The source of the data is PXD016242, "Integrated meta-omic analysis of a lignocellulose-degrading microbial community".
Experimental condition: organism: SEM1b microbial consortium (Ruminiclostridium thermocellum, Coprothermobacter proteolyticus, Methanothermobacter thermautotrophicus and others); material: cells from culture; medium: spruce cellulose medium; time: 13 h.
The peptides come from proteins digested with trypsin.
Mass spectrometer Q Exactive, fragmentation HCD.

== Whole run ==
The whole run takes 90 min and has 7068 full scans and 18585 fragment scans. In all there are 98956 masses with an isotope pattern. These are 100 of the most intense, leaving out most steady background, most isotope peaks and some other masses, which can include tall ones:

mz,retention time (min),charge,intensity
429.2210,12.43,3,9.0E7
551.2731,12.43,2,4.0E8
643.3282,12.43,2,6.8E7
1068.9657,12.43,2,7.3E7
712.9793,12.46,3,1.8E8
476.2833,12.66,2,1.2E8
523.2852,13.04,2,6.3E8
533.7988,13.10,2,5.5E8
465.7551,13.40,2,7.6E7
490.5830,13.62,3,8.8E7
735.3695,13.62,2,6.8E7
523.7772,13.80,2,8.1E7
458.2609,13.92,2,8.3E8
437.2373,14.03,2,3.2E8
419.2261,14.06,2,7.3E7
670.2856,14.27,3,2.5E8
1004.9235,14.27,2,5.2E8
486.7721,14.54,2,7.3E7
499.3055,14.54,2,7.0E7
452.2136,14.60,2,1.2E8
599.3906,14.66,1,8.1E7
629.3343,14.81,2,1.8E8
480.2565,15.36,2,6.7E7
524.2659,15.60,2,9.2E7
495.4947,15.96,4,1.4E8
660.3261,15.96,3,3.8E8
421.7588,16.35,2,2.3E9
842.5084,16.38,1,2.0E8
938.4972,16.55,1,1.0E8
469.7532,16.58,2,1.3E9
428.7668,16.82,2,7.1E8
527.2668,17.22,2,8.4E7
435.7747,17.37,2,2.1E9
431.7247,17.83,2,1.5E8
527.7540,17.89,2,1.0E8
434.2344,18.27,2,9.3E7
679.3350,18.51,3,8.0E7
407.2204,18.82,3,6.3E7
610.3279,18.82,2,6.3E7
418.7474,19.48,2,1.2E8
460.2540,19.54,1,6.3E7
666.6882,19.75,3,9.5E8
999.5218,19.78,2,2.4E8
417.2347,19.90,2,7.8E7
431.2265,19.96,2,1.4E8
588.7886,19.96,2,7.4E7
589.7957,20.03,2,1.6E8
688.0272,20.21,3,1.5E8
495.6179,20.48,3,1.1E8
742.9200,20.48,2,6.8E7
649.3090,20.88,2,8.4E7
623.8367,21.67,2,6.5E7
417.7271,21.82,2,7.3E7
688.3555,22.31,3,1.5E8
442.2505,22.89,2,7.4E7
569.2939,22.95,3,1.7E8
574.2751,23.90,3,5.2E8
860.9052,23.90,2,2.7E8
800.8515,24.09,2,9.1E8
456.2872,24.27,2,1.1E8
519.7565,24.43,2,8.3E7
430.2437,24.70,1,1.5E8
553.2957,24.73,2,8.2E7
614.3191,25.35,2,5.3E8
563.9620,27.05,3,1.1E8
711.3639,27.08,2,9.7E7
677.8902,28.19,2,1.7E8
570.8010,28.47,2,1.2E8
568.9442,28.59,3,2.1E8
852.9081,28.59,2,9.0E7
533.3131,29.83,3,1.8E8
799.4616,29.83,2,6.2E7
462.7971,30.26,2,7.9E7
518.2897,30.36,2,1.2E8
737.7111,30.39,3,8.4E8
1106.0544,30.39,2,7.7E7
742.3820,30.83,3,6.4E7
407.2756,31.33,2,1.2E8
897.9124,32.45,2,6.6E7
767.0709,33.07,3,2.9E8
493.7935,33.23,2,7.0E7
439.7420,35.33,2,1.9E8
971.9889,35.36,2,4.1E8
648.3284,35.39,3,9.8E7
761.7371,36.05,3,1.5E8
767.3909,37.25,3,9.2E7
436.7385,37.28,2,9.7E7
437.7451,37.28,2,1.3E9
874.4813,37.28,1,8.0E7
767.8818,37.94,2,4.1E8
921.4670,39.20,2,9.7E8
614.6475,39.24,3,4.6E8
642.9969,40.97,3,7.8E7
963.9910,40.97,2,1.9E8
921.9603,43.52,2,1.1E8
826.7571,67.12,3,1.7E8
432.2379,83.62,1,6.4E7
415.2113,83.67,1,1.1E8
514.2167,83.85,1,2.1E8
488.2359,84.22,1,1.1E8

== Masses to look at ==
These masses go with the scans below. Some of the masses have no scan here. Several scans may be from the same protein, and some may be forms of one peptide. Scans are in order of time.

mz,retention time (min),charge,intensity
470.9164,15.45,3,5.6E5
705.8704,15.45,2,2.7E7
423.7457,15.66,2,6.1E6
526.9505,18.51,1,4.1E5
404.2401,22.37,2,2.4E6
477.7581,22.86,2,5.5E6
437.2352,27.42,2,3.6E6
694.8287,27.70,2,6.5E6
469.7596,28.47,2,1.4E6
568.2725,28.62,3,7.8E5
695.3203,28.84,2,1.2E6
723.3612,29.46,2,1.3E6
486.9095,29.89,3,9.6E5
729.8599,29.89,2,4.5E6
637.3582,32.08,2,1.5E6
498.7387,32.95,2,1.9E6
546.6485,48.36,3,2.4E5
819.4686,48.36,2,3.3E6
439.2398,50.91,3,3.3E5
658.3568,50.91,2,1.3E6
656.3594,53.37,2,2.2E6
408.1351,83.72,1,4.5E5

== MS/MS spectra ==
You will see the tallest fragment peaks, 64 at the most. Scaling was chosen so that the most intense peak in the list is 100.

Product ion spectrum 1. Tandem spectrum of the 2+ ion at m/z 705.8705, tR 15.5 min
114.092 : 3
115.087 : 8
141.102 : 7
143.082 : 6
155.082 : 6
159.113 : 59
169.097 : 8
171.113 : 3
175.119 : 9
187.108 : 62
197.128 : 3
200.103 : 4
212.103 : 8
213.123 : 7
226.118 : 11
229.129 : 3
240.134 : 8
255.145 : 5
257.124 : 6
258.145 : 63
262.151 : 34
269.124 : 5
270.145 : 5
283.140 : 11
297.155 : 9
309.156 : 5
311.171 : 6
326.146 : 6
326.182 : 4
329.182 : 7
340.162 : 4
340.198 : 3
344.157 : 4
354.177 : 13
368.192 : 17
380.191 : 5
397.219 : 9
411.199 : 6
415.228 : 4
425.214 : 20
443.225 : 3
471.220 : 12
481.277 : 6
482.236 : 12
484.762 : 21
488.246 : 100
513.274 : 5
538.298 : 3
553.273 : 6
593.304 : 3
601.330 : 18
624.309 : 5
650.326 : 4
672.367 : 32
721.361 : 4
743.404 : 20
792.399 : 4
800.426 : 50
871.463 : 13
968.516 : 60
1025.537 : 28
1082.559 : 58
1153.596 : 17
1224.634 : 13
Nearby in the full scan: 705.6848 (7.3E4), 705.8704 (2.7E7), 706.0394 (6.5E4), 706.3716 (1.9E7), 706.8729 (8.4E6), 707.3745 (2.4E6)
Call: SVAAGGPAGAAIPESR [0.99]
Protein: Tetrahydromethanopterin S-methyltransferase subunit C (mtrC, O27229, Methanothermobacter thermautotrophicus)
Explained peaks: y1 175.119 | y2 262.151 | y4 488.246 | y5 601.330 | y6 672.367 | y7 743.404 | y8 800.426 | y9 871.463 | y10 968.516 | y10++ 484.762 | y11 1025.537 | y11++ 513.274 | y12 1082.559 | y13 1153.596 | y14 1224.634 | b2 187.108 | b3 258.145 | b4 329.182 | b6 443.225 | y4-NH3 471.220 | b2-H2O 169.097 | b3-H2O 240.134 | b4-H2O 311.171 | b5-H2O 368.192 | b6-H2O 425.214 | b8-H2O 593.304 | b9-H2O 650.326 | b10-H2O 721.361 | b11-H2O 792.399 | a2 159.113 | a6 415.228 | int(AA-CO) 115.087 | int(AA) 143.082 | int(GP) 155.082 | int(VA) 171.113 | int(AAG) 200.103 | int(GGP) 212.103 | int(GPA) 226.118 | int(AAGG) 257.124 | int(AGGP) 283.140 | int(PAGA) 297.155 | int(PAGAAI) 481.277

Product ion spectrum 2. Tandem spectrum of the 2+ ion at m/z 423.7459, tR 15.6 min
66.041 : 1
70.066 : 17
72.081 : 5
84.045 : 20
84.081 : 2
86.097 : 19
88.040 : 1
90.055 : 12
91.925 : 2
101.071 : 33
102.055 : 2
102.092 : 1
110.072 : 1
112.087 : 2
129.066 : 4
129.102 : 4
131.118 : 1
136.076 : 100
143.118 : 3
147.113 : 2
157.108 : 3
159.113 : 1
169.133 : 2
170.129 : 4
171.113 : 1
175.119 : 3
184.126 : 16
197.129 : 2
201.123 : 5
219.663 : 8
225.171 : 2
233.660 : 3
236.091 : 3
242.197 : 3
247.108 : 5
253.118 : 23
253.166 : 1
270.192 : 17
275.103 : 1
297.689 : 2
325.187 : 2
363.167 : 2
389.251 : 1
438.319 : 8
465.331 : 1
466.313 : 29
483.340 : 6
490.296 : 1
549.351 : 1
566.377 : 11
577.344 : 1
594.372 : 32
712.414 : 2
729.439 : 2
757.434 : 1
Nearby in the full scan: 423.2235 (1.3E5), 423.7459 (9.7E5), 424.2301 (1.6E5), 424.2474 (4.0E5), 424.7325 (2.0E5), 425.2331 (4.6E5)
Call: RIPVQYA [0.80]; another sequence or form [0.20]
Protein: Protein translocase subunit SecY (secY, A3DJJ2, Acetivibrio thermocellus), if the peptide is right
Explained peaks: y1 90.055 | y2 253.118 | b2 270.192 | b4 466.313 | b4++ 233.660 | b5 594.372 | b5++ 297.689 | b6 757.434 | y3-H2O 363.167 | b2-NH3 253.166 | b5-NH3 577.344 | a2 242.197 | a4 438.319 | a5 566.377 | a6 729.439 | int(PV-CO) 169.133 | int(PV) 197.129 | int(PVQ) 325.187 | imm. P 70.066 | imm. V 72.081 | imm. Q-NH3 84.045 | imm. L/I 86.097 | imm. Q 101.071 | imm. R-NH3 112.087 | imm. Y 136.076

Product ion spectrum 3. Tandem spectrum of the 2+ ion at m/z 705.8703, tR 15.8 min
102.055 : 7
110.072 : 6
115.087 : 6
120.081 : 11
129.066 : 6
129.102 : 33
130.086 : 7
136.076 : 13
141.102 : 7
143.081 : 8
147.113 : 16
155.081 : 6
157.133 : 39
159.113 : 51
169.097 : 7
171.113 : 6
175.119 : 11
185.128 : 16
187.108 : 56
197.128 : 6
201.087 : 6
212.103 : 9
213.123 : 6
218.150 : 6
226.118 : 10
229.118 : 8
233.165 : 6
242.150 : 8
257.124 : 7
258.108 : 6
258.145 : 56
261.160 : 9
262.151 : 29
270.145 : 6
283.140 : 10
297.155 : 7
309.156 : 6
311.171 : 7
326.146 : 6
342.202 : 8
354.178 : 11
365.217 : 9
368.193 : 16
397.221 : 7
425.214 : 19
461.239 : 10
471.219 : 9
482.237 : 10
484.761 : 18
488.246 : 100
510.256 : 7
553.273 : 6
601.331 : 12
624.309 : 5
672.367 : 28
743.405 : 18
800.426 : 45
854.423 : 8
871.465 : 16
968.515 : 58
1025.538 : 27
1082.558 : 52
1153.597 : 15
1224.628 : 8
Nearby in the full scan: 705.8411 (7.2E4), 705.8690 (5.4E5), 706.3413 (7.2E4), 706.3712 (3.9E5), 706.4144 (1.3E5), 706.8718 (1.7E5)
Same precursor as scan 1 and at about the same time. Recurring here: that scan's y8, y9, y10, y10++, y11, y12, y13 and y14.
Call: SVAAGGPAGAAIPESR [0.99]
Protein: Tetrahydromethanopterin S-methyltransferase subunit C (mtrC, O27229, Methanothermobacter thermautotrophicus)
Explained peaks: y1 175.119 | y2 262.151 | y4 488.246 | y5 601.331 | y6 672.367 | y7 743.405 | y8 800.426 | y9 871.465 | y10 968.515 | y10++ 484.761 | y11 1025.538 | y12 1082.558 | y13 1153.597 | y14 1224.628 | b2 187.108 | b3 258.145 | y4-NH3 471.219 | b2-H2O 169.097 | b4-H2O 311.171 | b5-H2O 368.193 | b6-H2O 425.214 | a2 159.113 | int(AA-CO) 115.087 | int(AG) 129.066 | int(AA) 143.081 | int(GP) 155.081 | int(AI-CO) 157.133 | int(VA) 171.113 | int(AI) 185.128 | int(GGP) 212.103 | int(GPA) 226.118 | int(VAA) 242.150 | int(AAGG) 257.124 | int(AGGP) 283.140 | int(PAGA) 297.155 | imm. E 102.055

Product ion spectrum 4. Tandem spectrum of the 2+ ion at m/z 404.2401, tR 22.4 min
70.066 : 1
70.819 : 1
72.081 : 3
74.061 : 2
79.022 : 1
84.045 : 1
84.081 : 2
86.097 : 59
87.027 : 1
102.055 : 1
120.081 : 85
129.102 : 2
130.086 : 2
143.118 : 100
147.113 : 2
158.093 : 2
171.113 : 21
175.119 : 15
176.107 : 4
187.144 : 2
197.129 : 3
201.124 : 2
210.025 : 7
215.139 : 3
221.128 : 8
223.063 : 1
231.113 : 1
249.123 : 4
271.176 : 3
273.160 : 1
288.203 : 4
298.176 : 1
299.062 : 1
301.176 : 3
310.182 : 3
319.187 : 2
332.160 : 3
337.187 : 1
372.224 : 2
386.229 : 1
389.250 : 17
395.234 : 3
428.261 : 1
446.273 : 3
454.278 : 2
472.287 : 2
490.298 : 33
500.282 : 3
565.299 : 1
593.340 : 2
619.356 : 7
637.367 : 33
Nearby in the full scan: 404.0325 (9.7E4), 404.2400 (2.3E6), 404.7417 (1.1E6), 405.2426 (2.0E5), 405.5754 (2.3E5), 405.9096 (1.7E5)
Call: GLFTTIR [0.90]
Protein: Protein translocase subunit SecY (secY, A3DJJ2, Acetivibrio thermocellus)
Explained peaks: y1 175.119 | y2 288.203 | y3 389.250 | y4 490.298 | y5 637.367 | y5++ 319.187 | b2 171.113 | y1-NH3 158.093 | y2-NH3 271.176 | y3-NH3 372.224 | y4-H2O 472.287 | y5-H2O 619.356 | y5-H2O++ 310.182 | a2 143.118 | precursor-H2O++ 395.234 | int(TI-CO) 187.144 | int(TI-H2O) 197.129 | int(TI) 215.139 | int(FT-CO) 221.128 | int(FT-H2O) 231.113 | int(FT) 249.123 | imm. T 74.061 | imm. L/I 86.097 | imm. F 120.081

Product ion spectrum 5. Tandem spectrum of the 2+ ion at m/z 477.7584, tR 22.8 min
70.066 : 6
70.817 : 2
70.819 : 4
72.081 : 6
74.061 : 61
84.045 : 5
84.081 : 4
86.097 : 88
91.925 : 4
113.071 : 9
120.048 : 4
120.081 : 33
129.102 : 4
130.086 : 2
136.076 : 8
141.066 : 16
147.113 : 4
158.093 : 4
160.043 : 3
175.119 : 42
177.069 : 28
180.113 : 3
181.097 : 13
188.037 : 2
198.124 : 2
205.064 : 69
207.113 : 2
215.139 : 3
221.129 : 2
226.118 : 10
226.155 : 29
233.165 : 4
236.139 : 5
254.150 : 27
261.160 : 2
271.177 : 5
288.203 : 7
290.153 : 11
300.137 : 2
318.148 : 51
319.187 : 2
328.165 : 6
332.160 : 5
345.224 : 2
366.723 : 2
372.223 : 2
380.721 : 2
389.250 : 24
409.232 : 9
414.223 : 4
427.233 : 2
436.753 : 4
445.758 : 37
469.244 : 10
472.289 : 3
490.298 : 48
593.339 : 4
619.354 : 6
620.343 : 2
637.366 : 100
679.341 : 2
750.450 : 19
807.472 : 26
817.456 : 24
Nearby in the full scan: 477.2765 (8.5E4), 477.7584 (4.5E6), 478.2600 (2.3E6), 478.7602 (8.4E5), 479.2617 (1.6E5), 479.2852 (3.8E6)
Compared with scan 4, this peptide measures about 147.04 Da heavier. Shared peaks include that scan's y1, y2, y3, y4, y5 and y5++. Moved by the same mass: scan 4's b2 to 318.148 (b3 here).
Call: M[+15.9949]GLFTTIR [0.99]
Protein: Protein translocase subunit SecY (secY, A3DJJ2, Acetivibrio thermocellus)
Explained peaks: y1 175.119 | y2 288.203 | y3 389.250 | y4 490.298 | y5 637.366 | y5++ 319.187 | y6 750.450 | y7 807.472 | b2 205.064 | b3 318.148 | y1-NH3 158.093 | y2-NH3 271.177 | y3-NH3 372.223 | y4-H2O 472.289 | y5-H2O 619.354 | y5-NH3 620.343 | y6-H2O++ 366.723 | b2-CH4SO 141.066 | b3-CH4SO 254.150 | b3-H2O 300.137 | a1 120.048 | a2 177.069 | a3 290.153 | precursor-CH4SO++ 445.758 | precursor-NH3++ 469.244 | int(TI) 215.139 | int(LF-CO) 233.165 | int(LF) 261.160 | imm. T 74.061 | imm. L/I 86.097 | imm. F 120.081

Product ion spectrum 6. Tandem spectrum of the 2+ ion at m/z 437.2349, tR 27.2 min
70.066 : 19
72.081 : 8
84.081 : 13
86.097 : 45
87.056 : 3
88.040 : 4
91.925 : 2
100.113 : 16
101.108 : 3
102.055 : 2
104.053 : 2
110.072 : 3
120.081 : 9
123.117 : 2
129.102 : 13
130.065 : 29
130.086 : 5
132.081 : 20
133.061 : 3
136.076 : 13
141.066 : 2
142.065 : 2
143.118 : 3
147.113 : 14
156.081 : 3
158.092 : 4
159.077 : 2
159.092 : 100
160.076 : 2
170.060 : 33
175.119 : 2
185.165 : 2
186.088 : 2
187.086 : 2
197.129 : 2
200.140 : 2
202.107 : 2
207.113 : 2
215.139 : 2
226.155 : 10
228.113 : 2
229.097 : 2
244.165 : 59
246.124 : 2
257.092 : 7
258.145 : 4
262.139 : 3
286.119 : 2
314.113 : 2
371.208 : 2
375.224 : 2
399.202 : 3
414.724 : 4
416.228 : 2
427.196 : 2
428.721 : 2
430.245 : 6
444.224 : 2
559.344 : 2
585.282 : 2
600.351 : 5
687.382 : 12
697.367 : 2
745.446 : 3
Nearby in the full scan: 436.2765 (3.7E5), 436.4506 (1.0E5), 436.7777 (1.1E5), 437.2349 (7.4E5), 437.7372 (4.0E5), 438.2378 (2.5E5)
Call: WSGLWPK [0.99]
Protein: Tetrahydromethanopterin S-methyltransferase subunit C (mtrC, O27229, Methanothermobacter thermautotrophicus)
Explained peaks: y1 147.113 | y2 244.165 | y3 430.245 | y5 600.351 | y6 687.382 | b4 444.224 | y1-H2O 129.102 | y1-NH3 130.086 | y2-H2O 226.155 | a2 246.124 | a4 416.228 | precursor-NH3++ 428.721 | int(SGL) 258.145 | imm. P 70.066 | imm. K-NH3 84.081 | imm. L/I 86.097 | imm. K 101.108 | imm. W 159.092

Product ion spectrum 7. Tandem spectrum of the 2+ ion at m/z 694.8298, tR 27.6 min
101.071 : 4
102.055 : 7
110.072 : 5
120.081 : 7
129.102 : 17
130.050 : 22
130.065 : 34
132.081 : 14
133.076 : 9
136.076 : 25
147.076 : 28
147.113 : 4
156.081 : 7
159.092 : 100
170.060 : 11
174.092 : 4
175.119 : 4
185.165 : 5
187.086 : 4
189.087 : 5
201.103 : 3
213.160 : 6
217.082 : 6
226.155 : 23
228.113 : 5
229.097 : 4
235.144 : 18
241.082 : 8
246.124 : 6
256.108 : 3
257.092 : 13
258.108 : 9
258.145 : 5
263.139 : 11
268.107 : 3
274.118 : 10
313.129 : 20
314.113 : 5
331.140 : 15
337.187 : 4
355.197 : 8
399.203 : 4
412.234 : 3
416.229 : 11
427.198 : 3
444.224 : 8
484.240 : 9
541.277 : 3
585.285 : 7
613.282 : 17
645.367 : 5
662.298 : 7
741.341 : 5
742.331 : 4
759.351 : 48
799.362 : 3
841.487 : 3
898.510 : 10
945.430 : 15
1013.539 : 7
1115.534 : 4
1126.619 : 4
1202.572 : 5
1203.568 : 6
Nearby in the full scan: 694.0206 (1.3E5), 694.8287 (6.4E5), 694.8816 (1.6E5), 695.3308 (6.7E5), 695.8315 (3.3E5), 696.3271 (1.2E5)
Relative to scan 6, the neutral mass is about 515.19 Da heavier. Shared peaks include that scan's b4. Moved by the same mass: that scan's y1 to 662.298 (y5 here), y2 to 759.351 (y6 here), y3 to 945.430 (y7 here), y5 to 1115.534 (y9 here), y6 to 1202.572 (y10 here).
Call: WSGLWPKEEEQ [0.99]
Protein: Tetrahydromethanopterin S-methyltransferase subunit C (mtrC, O27229, Methanothermobacter thermautotrophicus)
Explained peaks: y1 147.076 | y5 662.298 | y6 759.351 | y7 945.430 | y9 1115.534 | y10 1202.572 | b2 274.118 | b3 331.140 | b4 444.224 | y1-NH3 130.050 | y2-H2O 258.108 | y6-H2O 741.341 | y6-NH3 742.331 | b2-H2O 256.108 | b3-H2O 313.129 | b8-NH3++ 484.240 | b10-NH3++ 613.282 | a2 246.124 | a4 416.229 | int(PK) 226.155 | int(KE) 258.145 | int(PKE-H2O) 337.187 | int(PKE) 355.197 | int(WPK) 412.234 | int(WPKE) 541.277 | imm. Q 101.071 | imm. E 102.055 | imm. W 159.092 | y10 isotope 1203.568

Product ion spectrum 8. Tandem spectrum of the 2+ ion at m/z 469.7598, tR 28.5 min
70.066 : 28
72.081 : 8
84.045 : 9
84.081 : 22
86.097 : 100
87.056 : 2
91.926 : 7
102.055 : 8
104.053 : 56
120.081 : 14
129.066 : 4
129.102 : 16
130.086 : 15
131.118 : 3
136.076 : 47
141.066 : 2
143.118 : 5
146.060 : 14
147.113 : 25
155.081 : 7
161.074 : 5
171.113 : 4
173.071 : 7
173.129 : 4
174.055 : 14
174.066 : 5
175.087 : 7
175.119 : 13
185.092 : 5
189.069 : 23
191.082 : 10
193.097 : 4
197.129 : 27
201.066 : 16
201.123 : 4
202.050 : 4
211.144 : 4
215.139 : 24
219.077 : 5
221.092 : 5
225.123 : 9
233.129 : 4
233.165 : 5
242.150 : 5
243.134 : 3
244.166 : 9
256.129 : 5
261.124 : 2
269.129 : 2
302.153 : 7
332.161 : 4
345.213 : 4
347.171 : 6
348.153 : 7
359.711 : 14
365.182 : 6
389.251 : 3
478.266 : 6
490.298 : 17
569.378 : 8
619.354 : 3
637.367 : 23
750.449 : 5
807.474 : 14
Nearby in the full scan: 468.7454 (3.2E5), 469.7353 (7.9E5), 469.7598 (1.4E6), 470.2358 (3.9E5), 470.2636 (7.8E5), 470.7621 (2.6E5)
Compared with scan 5, this peptide measures about 16.00 Da lighter. The peaks in common include that scan's y1, y3, y4, y5, y6 and y7. Shifted by that mass: scan 5's b2 to 189.069, b3 to 302.153.
Call: MGLFTTIR [0.99]
Protein: Protein translocase subunit SecY (secY, A3DJJ2, Acetivibrio thermocellus)
Explained peaks: y1 175.119 | y3 389.251 | y4 490.298 | y5 637.367 | y6 750.449 | y7 807.474 | b2 189.069 | b3 302.153 | y5-H2O 619.354 | a2 161.074 | imm. L/I 86.097 | imm. M 104.053 | imm. F 120.081

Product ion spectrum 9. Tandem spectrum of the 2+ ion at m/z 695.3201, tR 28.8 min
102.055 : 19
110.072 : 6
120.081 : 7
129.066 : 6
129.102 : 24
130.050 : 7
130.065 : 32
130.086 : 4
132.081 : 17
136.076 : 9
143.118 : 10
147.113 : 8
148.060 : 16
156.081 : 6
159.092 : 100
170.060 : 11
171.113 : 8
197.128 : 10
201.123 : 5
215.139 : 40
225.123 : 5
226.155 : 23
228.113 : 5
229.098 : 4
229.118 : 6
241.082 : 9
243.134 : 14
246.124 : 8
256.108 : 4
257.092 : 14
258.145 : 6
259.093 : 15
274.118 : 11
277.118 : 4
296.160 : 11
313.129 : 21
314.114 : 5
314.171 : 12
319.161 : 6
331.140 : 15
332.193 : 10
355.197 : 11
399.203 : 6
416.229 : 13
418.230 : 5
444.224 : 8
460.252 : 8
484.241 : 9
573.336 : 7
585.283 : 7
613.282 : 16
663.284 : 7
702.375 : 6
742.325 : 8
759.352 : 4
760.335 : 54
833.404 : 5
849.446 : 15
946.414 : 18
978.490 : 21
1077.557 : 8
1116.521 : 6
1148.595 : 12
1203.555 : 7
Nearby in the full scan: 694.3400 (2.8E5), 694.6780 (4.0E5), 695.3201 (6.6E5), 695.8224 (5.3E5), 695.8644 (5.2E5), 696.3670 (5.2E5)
Against scan 7, the neutral mass is about 0.98 Da heavier. Recurring here: that scan's b2, b3 and b4. Moved by the same mass: that scan's y1 to 148.060, y5 to 663.284, y6 to 760.335, y7 to 946.414, y9 to 1116.521.
Call: WSGLWPKEEEQ[+0.9840] [0.99]
Protein: Tetrahydromethanopterin S-methyltransferase subunit C (mtrC, O27229, Methanothermobacter thermautotrophicus)
Explained peaks: y1 148.060 | y5 663.284 | y6 760.335 | y7 946.414 | y9 1116.521 | y10 1203.555 | b2 274.118 | b3 331.140 | b4 444.224 | y1-H2O 130.050 | y2-H2O 259.093 | y6-H2O 742.325 | b2-H2O 256.108 | b3-H2O 313.129 | b8-NH3++ 484.241 | b10-NH3++ 613.282 | a2 246.124 | a4 416.229 | int(SGL) 258.145 | int(PKE) 355.197 | imm. E 102.055 | imm. W 159.092

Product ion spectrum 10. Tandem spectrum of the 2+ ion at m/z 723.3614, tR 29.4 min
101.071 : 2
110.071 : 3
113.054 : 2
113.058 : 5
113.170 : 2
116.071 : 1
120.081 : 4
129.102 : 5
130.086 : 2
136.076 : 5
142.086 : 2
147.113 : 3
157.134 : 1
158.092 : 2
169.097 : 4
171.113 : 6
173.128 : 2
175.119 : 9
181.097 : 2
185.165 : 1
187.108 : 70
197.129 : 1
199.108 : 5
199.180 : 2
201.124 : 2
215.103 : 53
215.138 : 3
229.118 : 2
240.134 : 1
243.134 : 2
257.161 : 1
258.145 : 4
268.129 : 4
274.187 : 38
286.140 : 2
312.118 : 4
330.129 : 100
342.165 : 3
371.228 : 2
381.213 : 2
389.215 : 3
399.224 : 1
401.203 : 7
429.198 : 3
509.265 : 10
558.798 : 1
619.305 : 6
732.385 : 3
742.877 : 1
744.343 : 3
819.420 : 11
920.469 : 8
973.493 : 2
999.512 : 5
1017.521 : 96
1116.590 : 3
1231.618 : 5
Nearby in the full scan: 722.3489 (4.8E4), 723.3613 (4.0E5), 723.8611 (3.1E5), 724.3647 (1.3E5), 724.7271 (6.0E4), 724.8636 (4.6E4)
Call: DVDVPTSITEDVR [0.99]
Protein: DUF2096 domain-containing protein (DNK57_07400, A0A842YPQ9, Methanothermobacter thermautotrophicus)
Explained peaks: y1 175.119 | y2 274.187 | y3 389.215 | y5 619.305 | y6 732.385 | y7 819.420 | y8 920.469 | y9 1017.521 | y9++ 509.265 | y10 1116.590 | y10++ 558.798 | y11 1231.618 | b2 215.103 | b3 330.129 | b4 429.198 | y1-NH3 158.092 | y2-NH3 257.161 | y9-H2O 999.512 | b3-H2O 312.118 | a2 187.108 | a4 401.203 | int(PT-CO) 171.113 | int(SI-CO) 173.128 | int(PT-H2O) 181.097 | int(VP) 197.129 | int(PT) 199.108 | int(SI) 201.124 | int(IT) 215.138 | int(PTS-H2O) 268.129 | int(PTS) 286.140 | int(PTSI) 399.224

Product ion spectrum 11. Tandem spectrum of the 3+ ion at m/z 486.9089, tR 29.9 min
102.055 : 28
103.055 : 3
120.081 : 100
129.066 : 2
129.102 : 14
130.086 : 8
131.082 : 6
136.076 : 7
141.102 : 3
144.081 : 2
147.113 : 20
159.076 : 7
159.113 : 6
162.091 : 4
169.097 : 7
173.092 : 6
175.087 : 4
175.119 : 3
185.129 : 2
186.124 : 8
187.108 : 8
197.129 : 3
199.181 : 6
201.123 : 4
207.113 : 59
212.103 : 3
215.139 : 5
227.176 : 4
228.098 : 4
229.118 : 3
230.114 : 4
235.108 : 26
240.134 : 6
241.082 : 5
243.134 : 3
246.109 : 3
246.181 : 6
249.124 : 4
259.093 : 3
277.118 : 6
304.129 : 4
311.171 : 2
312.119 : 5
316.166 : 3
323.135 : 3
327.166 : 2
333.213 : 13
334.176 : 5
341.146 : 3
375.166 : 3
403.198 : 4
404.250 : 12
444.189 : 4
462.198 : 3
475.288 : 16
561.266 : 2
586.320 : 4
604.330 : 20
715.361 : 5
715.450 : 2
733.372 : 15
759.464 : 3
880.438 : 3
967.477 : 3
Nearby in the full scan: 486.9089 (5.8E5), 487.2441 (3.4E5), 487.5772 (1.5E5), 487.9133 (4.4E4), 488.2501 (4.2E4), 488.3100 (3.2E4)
Call: SFVSASFEEAASVK [0.99]
Protein: Tetrahydromethanopterin S-methyltransferase subunit C (mtrC, O27229, Methanothermobacter thermautotrophicus)
Explained peaks: y1 147.113 | y2 246.181 | y3 333.213 | y4 404.250 | y5 475.288 | y6 604.330 | y7 733.372 | y8 880.438 | y9 967.477 | b2 235.108 | b3 334.176 | y1-H2O 129.102 | y1-NH3 130.086 | y6-H2O 586.320 | y7-H2O 715.361 | b3-H2O 316.166 | b4-H2O 403.198 | b6-H2O 561.266 | a2 207.113 | int(SA-CO) 131.082 | int(SA) 159.076 | int(VS-CO) 159.113 | int(VS-H2O) 169.097 | int(VS) 187.108 | int(AAS-H2O) 212.103 | int(SAS-H2O) 228.098 | int(AAS) 230.114 | int(EE-H2O) 241.082 | int(SAS) 246.109 | int(FE-CO) 249.124 | int(EE) 259.093 | int(FE) 277.118 | imm. E 102.055 | imm. F 120.081

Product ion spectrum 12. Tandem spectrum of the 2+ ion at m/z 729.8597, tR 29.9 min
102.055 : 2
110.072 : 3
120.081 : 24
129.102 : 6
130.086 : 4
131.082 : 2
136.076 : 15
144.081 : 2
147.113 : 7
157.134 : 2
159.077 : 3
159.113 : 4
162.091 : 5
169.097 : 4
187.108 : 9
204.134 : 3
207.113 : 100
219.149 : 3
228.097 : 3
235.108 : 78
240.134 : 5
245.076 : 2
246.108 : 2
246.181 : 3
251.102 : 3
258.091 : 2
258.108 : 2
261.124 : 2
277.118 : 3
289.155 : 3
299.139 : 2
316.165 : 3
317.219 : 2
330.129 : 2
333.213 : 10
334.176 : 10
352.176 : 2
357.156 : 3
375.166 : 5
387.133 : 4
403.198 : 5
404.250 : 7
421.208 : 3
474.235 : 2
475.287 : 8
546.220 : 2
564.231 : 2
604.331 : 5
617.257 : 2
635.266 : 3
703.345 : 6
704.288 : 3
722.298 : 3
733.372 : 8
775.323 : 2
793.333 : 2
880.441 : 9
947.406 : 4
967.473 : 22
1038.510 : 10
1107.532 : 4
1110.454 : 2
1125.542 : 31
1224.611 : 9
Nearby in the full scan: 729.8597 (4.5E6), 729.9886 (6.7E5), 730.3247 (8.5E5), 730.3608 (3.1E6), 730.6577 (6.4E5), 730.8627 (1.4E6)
Same neutral mass as scan 11, in a different charge state and at about the same time. Shared peaks include scan 11's y2, y3, y4, y5, y6, y7, y8 and y9.
Call: SFVSASFEEAASVK [0.99]
Protein: Tetrahydromethanopterin S-methyltransferase subunit C (mtrC, O27229, Methanothermobacter thermautotrophicus)
Explained peaks: y1 147.113 | y2 246.181 | y3 333.213 | y4 404.250 | y5 475.287 | y6 604.331 | y7 733.372 | y8 880.441 | y9 967.473 | y10 1038.510 | y11 1125.542 | y12 1224.611 | b2 235.108 | b3 334.176 | b4 421.208 | y1-H2O 129.102 | y1-NH3 130.086 | y11-H2O 1107.532 | b3-H2O 316.165 | b4-H2O 403.198 | b5-H2O 474.235 | a2 207.113 | int(SA-CO) 131.082 | int(SA) 159.077 | int(VS-CO) 159.113 | int(VS-H2O) 169.097 | int(VS) 187.108 | int(SAS-H2O) 228.097 | int(SAS) 246.108 | int(FE) 277.118 | int(EEA) 330.129 | imm. E 102.055 | imm. F 120.081

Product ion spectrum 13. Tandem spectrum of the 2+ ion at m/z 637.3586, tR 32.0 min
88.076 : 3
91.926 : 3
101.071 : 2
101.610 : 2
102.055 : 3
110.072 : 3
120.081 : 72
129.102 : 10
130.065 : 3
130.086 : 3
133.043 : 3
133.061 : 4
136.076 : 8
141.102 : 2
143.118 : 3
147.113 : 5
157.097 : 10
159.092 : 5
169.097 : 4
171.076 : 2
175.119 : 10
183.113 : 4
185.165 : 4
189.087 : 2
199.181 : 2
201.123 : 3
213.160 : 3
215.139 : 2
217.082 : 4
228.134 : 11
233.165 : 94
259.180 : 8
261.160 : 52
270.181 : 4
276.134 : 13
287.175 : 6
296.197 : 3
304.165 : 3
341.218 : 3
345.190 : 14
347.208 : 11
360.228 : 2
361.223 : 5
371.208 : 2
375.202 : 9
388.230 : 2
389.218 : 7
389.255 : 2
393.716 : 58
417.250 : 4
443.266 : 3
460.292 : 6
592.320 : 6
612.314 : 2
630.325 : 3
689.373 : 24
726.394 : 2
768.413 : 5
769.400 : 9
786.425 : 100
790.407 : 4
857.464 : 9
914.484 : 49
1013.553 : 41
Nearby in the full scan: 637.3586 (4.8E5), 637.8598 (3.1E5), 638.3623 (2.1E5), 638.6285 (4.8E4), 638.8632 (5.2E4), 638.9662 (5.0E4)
Call: FIVGAPPGFAAAR [0.99]
Protein: DUF2096 domain-containing protein (DNK57_07400, A0A842YPQ9, Methanothermobacter thermautotrophicus)
Explained peaks: y1 175.119 | y4 388.230 | y6 592.320 | y7 689.373 | y7++ 345.190 | y8 786.425 | y8++ 393.716 | y9 857.464 | y10 914.484 | y11 1013.553 | b2 261.160 | b3 360.228 | b4 417.250 | y4-NH3 371.208 | y8-NH3 769.400 | a2 233.165 | a4 389.255 | int(VG-CO) 129.102 | int(AP-CO) 141.102 | int(VG) 157.097 | int(AP) 169.097 | int(IV-CO) 185.165 | int(IV) 213.160 | int(VGA) 228.134 | int(IVG) 270.181 | int(GFA) 276.134 | int(IVGA) 341.218 | imm. F 120.081

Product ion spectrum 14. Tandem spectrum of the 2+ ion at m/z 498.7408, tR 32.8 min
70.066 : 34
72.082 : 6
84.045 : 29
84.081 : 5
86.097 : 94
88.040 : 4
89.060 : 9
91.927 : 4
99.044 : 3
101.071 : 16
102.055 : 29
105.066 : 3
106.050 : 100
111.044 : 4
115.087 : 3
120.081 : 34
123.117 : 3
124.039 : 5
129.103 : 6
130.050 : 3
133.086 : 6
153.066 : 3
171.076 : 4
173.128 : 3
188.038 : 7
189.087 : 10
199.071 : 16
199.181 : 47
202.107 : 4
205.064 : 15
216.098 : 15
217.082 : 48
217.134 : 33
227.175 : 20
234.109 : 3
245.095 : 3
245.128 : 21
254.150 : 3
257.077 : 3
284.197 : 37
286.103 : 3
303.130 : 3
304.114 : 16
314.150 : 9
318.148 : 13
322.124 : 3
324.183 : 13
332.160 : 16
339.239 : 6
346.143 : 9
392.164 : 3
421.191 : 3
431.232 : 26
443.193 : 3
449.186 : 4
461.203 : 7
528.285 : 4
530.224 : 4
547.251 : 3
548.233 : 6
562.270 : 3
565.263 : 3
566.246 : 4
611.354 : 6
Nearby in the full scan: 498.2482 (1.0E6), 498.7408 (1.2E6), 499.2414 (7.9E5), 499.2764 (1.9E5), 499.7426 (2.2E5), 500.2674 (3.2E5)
Call: no peptide assigned

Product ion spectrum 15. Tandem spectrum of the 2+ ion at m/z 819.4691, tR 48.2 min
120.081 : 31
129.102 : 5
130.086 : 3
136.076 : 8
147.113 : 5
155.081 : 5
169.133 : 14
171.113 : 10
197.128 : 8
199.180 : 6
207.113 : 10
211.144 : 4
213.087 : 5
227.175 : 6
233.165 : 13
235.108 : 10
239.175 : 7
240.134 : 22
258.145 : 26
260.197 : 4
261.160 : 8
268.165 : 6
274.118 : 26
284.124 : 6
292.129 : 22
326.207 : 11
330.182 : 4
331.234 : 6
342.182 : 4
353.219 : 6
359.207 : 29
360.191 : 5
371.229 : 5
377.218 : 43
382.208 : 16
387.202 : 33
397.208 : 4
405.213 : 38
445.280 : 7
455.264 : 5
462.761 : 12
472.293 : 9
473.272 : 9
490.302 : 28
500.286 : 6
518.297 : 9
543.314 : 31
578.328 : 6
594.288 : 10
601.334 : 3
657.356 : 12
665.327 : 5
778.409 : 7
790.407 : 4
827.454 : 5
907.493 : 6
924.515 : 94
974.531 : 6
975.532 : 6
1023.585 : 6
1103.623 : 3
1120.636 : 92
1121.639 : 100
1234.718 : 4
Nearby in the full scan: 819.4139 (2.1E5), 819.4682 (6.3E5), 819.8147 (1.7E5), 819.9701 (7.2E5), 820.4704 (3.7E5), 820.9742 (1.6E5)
Call: LGSFIPVPGLNPDALK [0.99]
Protein: Protein translocase subunit SecY (secY, A3DJJ2, Acetivibrio thermocellus)
Explained peaks: y1 147.113 | y2 260.197 | y3 331.234 | y5 543.314 | y6 657.356 | y8 827.454 | y9 924.515 | y9++ 462.761 | y10 1023.585 | y11 1120.636 | b2 171.113 | b3 258.145 | b4 405.213 | b5 518.297 | y1-H2O 129.102 | y1-NH3 130.086 | y9-NH3 907.493 | b3-H2O 240.134 | b4-H2O 387.202 | b5-H2O 500.286 | a4 377.218 | a5 490.302 | int(PG) 155.081 | int(PV-CO) 169.133 | int(PV) 197.128 | int(SF-CO) 207.113 | int(IP) 211.144 | int(PD) 213.087 | int(FI-CO) 233.165 | int(SF) 235.108 | int(FI) 261.160 | int(PGL) 268.165 | int(GSF-H2O) 274.118 | int(PDA) 284.124 | int(GSF) 292.129 | int(PGLN) 382.208 | int(PDAL) 397.208 | int(PVPGLN) 578.328 | int(PGLNPD) 594.288 | imm. F 120.081 | y11 isotope 1121.639

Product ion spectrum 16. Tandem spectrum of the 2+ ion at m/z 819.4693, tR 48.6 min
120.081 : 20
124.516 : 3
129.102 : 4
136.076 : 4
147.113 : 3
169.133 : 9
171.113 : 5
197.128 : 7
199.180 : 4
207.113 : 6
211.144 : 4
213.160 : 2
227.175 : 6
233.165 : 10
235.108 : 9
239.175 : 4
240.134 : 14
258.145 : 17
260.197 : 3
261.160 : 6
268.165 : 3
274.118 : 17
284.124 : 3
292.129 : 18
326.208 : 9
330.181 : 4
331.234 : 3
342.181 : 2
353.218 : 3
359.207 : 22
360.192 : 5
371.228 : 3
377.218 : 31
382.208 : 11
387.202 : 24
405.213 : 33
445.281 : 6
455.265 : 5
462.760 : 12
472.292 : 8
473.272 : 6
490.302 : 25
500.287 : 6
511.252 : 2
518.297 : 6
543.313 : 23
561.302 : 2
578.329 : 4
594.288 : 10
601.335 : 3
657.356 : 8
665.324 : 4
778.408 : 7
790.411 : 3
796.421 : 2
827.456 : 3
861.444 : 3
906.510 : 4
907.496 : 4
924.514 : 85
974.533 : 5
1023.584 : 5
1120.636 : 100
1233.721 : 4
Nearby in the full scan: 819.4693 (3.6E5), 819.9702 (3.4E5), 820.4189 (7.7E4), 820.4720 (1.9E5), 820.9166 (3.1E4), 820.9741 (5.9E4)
Same precursor as scan 15 and at about the same time. The peaks in common include that scan's y3, y5, y6, y8, y9, y9++, y10 and y11.
Call: LGSFIPVPGLNPDALK [0.99]
Protein: Protein translocase subunit SecY (secY, A3DJJ2, Acetivibrio thermocellus)
Explained peaks: y1 147.113 | y2 260.197 | y3 331.234 | y5 543.313 | y6 657.356 | y8 827.456 | y9 924.514 | y9++ 462.760 | y10 1023.584 | y11 1120.636 | y12 1233.721 | b2 171.113 | b3 258.145 | b4 405.213 | b5 518.297 | y1-H2O 129.102 | y9-H2O 906.510 | y9-NH3 907.496 | b3-H2O 240.134 | b4-H2O 387.202 | b5-H2O 500.287 | a4 377.218 | a5 490.302 | int(PV-CO) 169.133 | int(PV) 197.128 | int(SF-CO) 207.113 | int(IP) 211.144 | int(FI-CO) 233.165 | int(SF) 235.108 | int(FI) 261.160 | int(PGL) 268.165 | int(GSF-H2O) 274.118 | int(PDA) 284.124 | int(GSF) 292.129 | int(PGLN) 382.208 | int(PVPGLN) 578.329 | int(PGLNPD) 594.288 | imm. F 120.081

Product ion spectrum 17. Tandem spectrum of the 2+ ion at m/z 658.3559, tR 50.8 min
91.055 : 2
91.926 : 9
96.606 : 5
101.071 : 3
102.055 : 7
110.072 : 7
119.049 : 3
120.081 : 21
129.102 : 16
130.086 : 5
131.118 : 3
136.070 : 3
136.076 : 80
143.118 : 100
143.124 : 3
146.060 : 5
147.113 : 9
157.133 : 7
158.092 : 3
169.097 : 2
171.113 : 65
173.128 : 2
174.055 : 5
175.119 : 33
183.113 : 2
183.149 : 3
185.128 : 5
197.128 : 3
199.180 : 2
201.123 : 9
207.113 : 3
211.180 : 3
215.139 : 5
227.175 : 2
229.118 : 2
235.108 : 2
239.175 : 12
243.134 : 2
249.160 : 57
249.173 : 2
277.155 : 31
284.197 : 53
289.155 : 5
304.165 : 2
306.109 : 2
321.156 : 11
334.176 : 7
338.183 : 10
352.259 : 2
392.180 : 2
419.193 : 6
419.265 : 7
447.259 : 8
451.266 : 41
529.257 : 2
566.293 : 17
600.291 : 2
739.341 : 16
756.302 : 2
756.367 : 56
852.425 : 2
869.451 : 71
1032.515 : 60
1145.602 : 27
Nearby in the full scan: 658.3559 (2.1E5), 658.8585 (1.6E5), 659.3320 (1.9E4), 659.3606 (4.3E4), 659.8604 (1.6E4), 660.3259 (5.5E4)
Call: GILYLW[+3.9949]DLYR [0.90]
Protein: Protein translocase subunit SecY (secY, A3DJJ2, Acetivibrio thermocellus)
Explained peaks: y1 175.119 | y2 338.183 | y3 451.266 | y4 566.293 | y5 756.367 | y6 869.451 | y7 1032.515 | y8 1145.602 | b2 171.113 | b3 284.197 | b4 447.259 | y1-NH3 158.092 | y2-NH3 321.156 | y5-NH3 739.341 | y6-NH3 852.425 | a2 143.118 | a4 419.265 | int(IL-CO) 199.180 | int(DL-CO) 201.123 | int(IL) 227.175 | int(DL) 229.118 | int(LY-CO) 249.160 | int(LY) 277.155 | int(LW[+3.9949]) 304.165 | int(W[+3.9949]D) 306.109 | int(DLY) 392.180 | int(LW[+3.9949]D) 419.193 | imm. Y 136.076

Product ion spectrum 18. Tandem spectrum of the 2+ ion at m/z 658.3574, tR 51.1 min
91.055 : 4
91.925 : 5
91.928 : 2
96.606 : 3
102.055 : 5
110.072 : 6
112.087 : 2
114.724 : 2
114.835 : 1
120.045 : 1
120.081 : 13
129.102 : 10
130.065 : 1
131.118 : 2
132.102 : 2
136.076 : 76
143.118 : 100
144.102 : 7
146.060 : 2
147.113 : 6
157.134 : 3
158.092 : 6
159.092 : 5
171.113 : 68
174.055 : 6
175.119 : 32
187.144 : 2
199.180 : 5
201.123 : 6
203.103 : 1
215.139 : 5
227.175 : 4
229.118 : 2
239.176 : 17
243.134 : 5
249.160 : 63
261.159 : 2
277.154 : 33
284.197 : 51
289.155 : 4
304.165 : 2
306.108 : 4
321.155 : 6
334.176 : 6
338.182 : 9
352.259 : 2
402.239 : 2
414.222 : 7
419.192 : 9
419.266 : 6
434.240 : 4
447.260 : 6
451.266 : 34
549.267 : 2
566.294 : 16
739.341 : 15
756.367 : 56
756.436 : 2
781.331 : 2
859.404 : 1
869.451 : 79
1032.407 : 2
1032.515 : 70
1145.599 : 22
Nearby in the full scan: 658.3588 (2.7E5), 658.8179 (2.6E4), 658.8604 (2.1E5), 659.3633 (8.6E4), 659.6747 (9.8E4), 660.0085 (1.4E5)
The same precursor as scan 17 and at about the same time. The peaks in common include scan 17's y1, y2, y3, y4, y5, y6, y7 and y8.
Call: GILYLW[+3.9949]DLYR [0.90]
Protein: Protein translocase subunit SecY (secY, A3DJJ2, Acetivibrio thermocellus)
Explained peaks: y1 175.119 | y2 338.182 | y3 451.266 | y4 566.294 | y5 756.367 | y6 869.451 | y7 1032.515 | y8 1145.599 | b2 171.113 | b3 284.197 | b4 447.260 | y1-NH3 158.092 | y2-NH3 321.155 | y3-NH3 434.240 | y4-NH3 549.267 | y5-NH3 739.341 | a2 143.118 | a4 419.266 | int(IL-CO) 199.180 | int(DL-CO) 201.123 | int(IL) 227.175 | int(DL) 229.118 | int(LY-CO) 249.160 | int(LY) 277.154 | int(LW[+3.9949]) 304.165 | int(W[+3.9949]D) 306.108 | int(LW[+3.9949]D) 419.192 | imm. R-NH3 112.087 | imm. Y 136.076 | imm. W 159.092

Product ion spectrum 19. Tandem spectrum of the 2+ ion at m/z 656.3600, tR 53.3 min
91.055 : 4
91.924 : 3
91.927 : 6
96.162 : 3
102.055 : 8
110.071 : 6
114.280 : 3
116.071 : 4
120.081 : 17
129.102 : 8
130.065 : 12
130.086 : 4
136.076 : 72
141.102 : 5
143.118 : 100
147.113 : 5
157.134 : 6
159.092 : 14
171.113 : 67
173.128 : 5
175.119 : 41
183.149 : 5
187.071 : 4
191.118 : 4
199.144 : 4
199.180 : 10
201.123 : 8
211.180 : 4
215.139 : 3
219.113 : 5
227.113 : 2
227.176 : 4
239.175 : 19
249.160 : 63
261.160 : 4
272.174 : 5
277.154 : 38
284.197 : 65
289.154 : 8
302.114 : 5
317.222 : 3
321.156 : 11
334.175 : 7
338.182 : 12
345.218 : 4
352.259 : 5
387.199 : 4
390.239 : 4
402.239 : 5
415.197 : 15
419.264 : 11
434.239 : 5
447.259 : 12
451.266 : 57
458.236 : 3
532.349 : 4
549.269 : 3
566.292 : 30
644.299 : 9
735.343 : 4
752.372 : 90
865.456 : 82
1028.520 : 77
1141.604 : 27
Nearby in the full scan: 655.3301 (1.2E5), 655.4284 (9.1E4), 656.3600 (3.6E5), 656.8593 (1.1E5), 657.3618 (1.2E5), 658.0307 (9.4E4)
Relative to scan 17, the neutral mass is about 3.99 Da lighter. Shared peaks include scan 17's b2, b3, b4, y1, y2, y3 and y4. Moved by the same mass: that scan's y5 to 752.372, y6 to 865.456, y7 to 1028.520, y8 to 1141.604.
Call: GILYLWDLYR [0.99]
Protein: Protein translocase subunit SecY (secY, A3DJJ2, Acetivibrio thermocellus)
Explained peaks: y1 175.119 | y2 338.182 | y3 451.266 | y4 566.292 | y5 752.372 | y6 865.456 | y7 1028.520 | y8 1141.604 | b2 171.113 | b3 284.197 | b4 447.259 | y2-NH3 321.156 | y3-NH3 434.239 | y4-NH3 549.269 | y5-NH3 735.343 | a2 143.118 | a4 419.264 | int(IL-CO) 199.180 | int(IL) 227.176 | int(LY-CO) 249.160 | int(LY) 277.154 | int(WD) 302.114 | int(ILY) 390.239 | int(LWD) 415.197 | imm. Y 136.076 | imm. W 159.092

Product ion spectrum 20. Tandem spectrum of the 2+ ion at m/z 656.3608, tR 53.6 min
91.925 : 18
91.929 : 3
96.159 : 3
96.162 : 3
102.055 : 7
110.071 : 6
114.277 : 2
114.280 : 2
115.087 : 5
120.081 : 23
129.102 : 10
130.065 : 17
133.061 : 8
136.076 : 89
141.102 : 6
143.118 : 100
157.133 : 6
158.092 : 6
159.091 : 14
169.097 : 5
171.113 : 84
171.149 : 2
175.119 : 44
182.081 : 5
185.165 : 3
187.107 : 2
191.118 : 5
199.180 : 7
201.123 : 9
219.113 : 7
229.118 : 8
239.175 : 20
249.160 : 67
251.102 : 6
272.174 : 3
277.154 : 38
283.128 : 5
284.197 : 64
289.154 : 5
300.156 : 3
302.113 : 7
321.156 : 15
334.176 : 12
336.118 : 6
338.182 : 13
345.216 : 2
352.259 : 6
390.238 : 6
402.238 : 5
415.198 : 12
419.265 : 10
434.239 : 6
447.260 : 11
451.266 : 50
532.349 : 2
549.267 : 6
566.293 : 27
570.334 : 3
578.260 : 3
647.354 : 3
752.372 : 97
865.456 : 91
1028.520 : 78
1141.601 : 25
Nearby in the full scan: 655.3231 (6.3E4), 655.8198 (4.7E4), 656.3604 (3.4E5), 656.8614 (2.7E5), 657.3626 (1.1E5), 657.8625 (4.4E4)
The same precursor as scan 19 and at about the same time. The peaks in common include scan 19's y1, y2, y3, y4, y5, y6, y7 and y8.
Call: GILYLWDLYR [0.99]
Protein: Protein translocase subunit SecY (secY, A3DJJ2, Acetivibrio thermocellus)
Explained peaks: y1 175.119 | y2 338.182 | y3 451.266 | y4 566.293 | y5 752.372 | y6 865.456 | y7 1028.520 | y8 1141.601 | b2 171.113 | b3 284.197 | b4 447.260 | y1-NH3 158.092 | y2-NH3 321.156 | y3-NH3 434.239 | y4-NH3 549.267 | a2 143.118 | a4 419.265 | precursor-H2O++ 647.354 | int(DL-CO) 201.123 | int(DL) 229.118 | int(LY-CO) 249.160 | int(LY) 277.154 | int(WD) 302.113 | int(ILY) 390.238 | int(LWD) 415.198 | int(YLWD) 578.260 | imm. Y 136.076 | imm. W 159.091

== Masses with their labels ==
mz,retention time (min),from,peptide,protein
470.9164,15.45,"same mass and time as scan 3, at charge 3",SVAAGGPAGAAIPESR,mtrC
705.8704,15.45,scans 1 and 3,SVAAGGPAGAAIPESR,mtrC
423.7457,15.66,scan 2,RIPVQYA (uncertain),"secY, if the peptide is right"
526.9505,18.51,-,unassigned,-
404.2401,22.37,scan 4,GLFTTIR,secY
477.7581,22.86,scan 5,M[+15.9949]GLFTTIR,secY
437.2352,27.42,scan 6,WSGLWPK,mtrC
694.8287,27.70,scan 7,WSGLWPKEEEQ,mtrC
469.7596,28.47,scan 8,MGLFTTIR,secY
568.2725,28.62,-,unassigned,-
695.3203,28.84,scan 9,WSGLWPKEEEQ[+0.9840],mtrC
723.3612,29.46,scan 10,DVDVPTSITEDVR,DUF2096 domain-containing protein (A0A842YPQ9)
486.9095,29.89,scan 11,SFVSASFEEAASVK,mtrC
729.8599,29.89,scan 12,SFVSASFEEAASVK,mtrC
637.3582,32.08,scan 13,FIVGAPPGFAAAR,DUF2096 domain-containing protein (A0A842YPQ9)
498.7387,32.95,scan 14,unassigned,-
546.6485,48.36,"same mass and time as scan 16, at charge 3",LGSFIPVPGLNPDALK,secY
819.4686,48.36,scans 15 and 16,LGSFIPVPGLNPDALK,secY
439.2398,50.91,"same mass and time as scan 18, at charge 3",GILYLW[+3.9949]DLYR,secY
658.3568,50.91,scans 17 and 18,GILYLW[+3.9949]DLYR,secY
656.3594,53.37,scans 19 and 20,GILYLWDLYR,secY
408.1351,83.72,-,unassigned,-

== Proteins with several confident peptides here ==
- Scans 1, 3, 6, 7, 9, 11 and 12: 4 peptides of Tetrahydromethanopterin S-methyltransferase subunit C (mtrC, O27229, Methanothermobacter thermautotrophicus). These scans cover residues 2-17 and 243-267 of its 267 residues.
- Scans 4, 5, 8, 15, 16, 17, 18, 19 and 20: 4 peptides of Protein translocase subunit SecY (secY, A3DJJ2, Acetivibrio thermocellus). These scans cover residues 1-8, 32-47 and 191-200 of its 427 residues. Scan 2 may belong here too.
- Scans 10 and 13: 2 peptides of DUF2096 domain-containing protein (DNK57_07400, A0A842YPQ9, Methanothermobacter thermautotrophicus). These scans cover residues 23-35 and 109-121 of its 174 residues.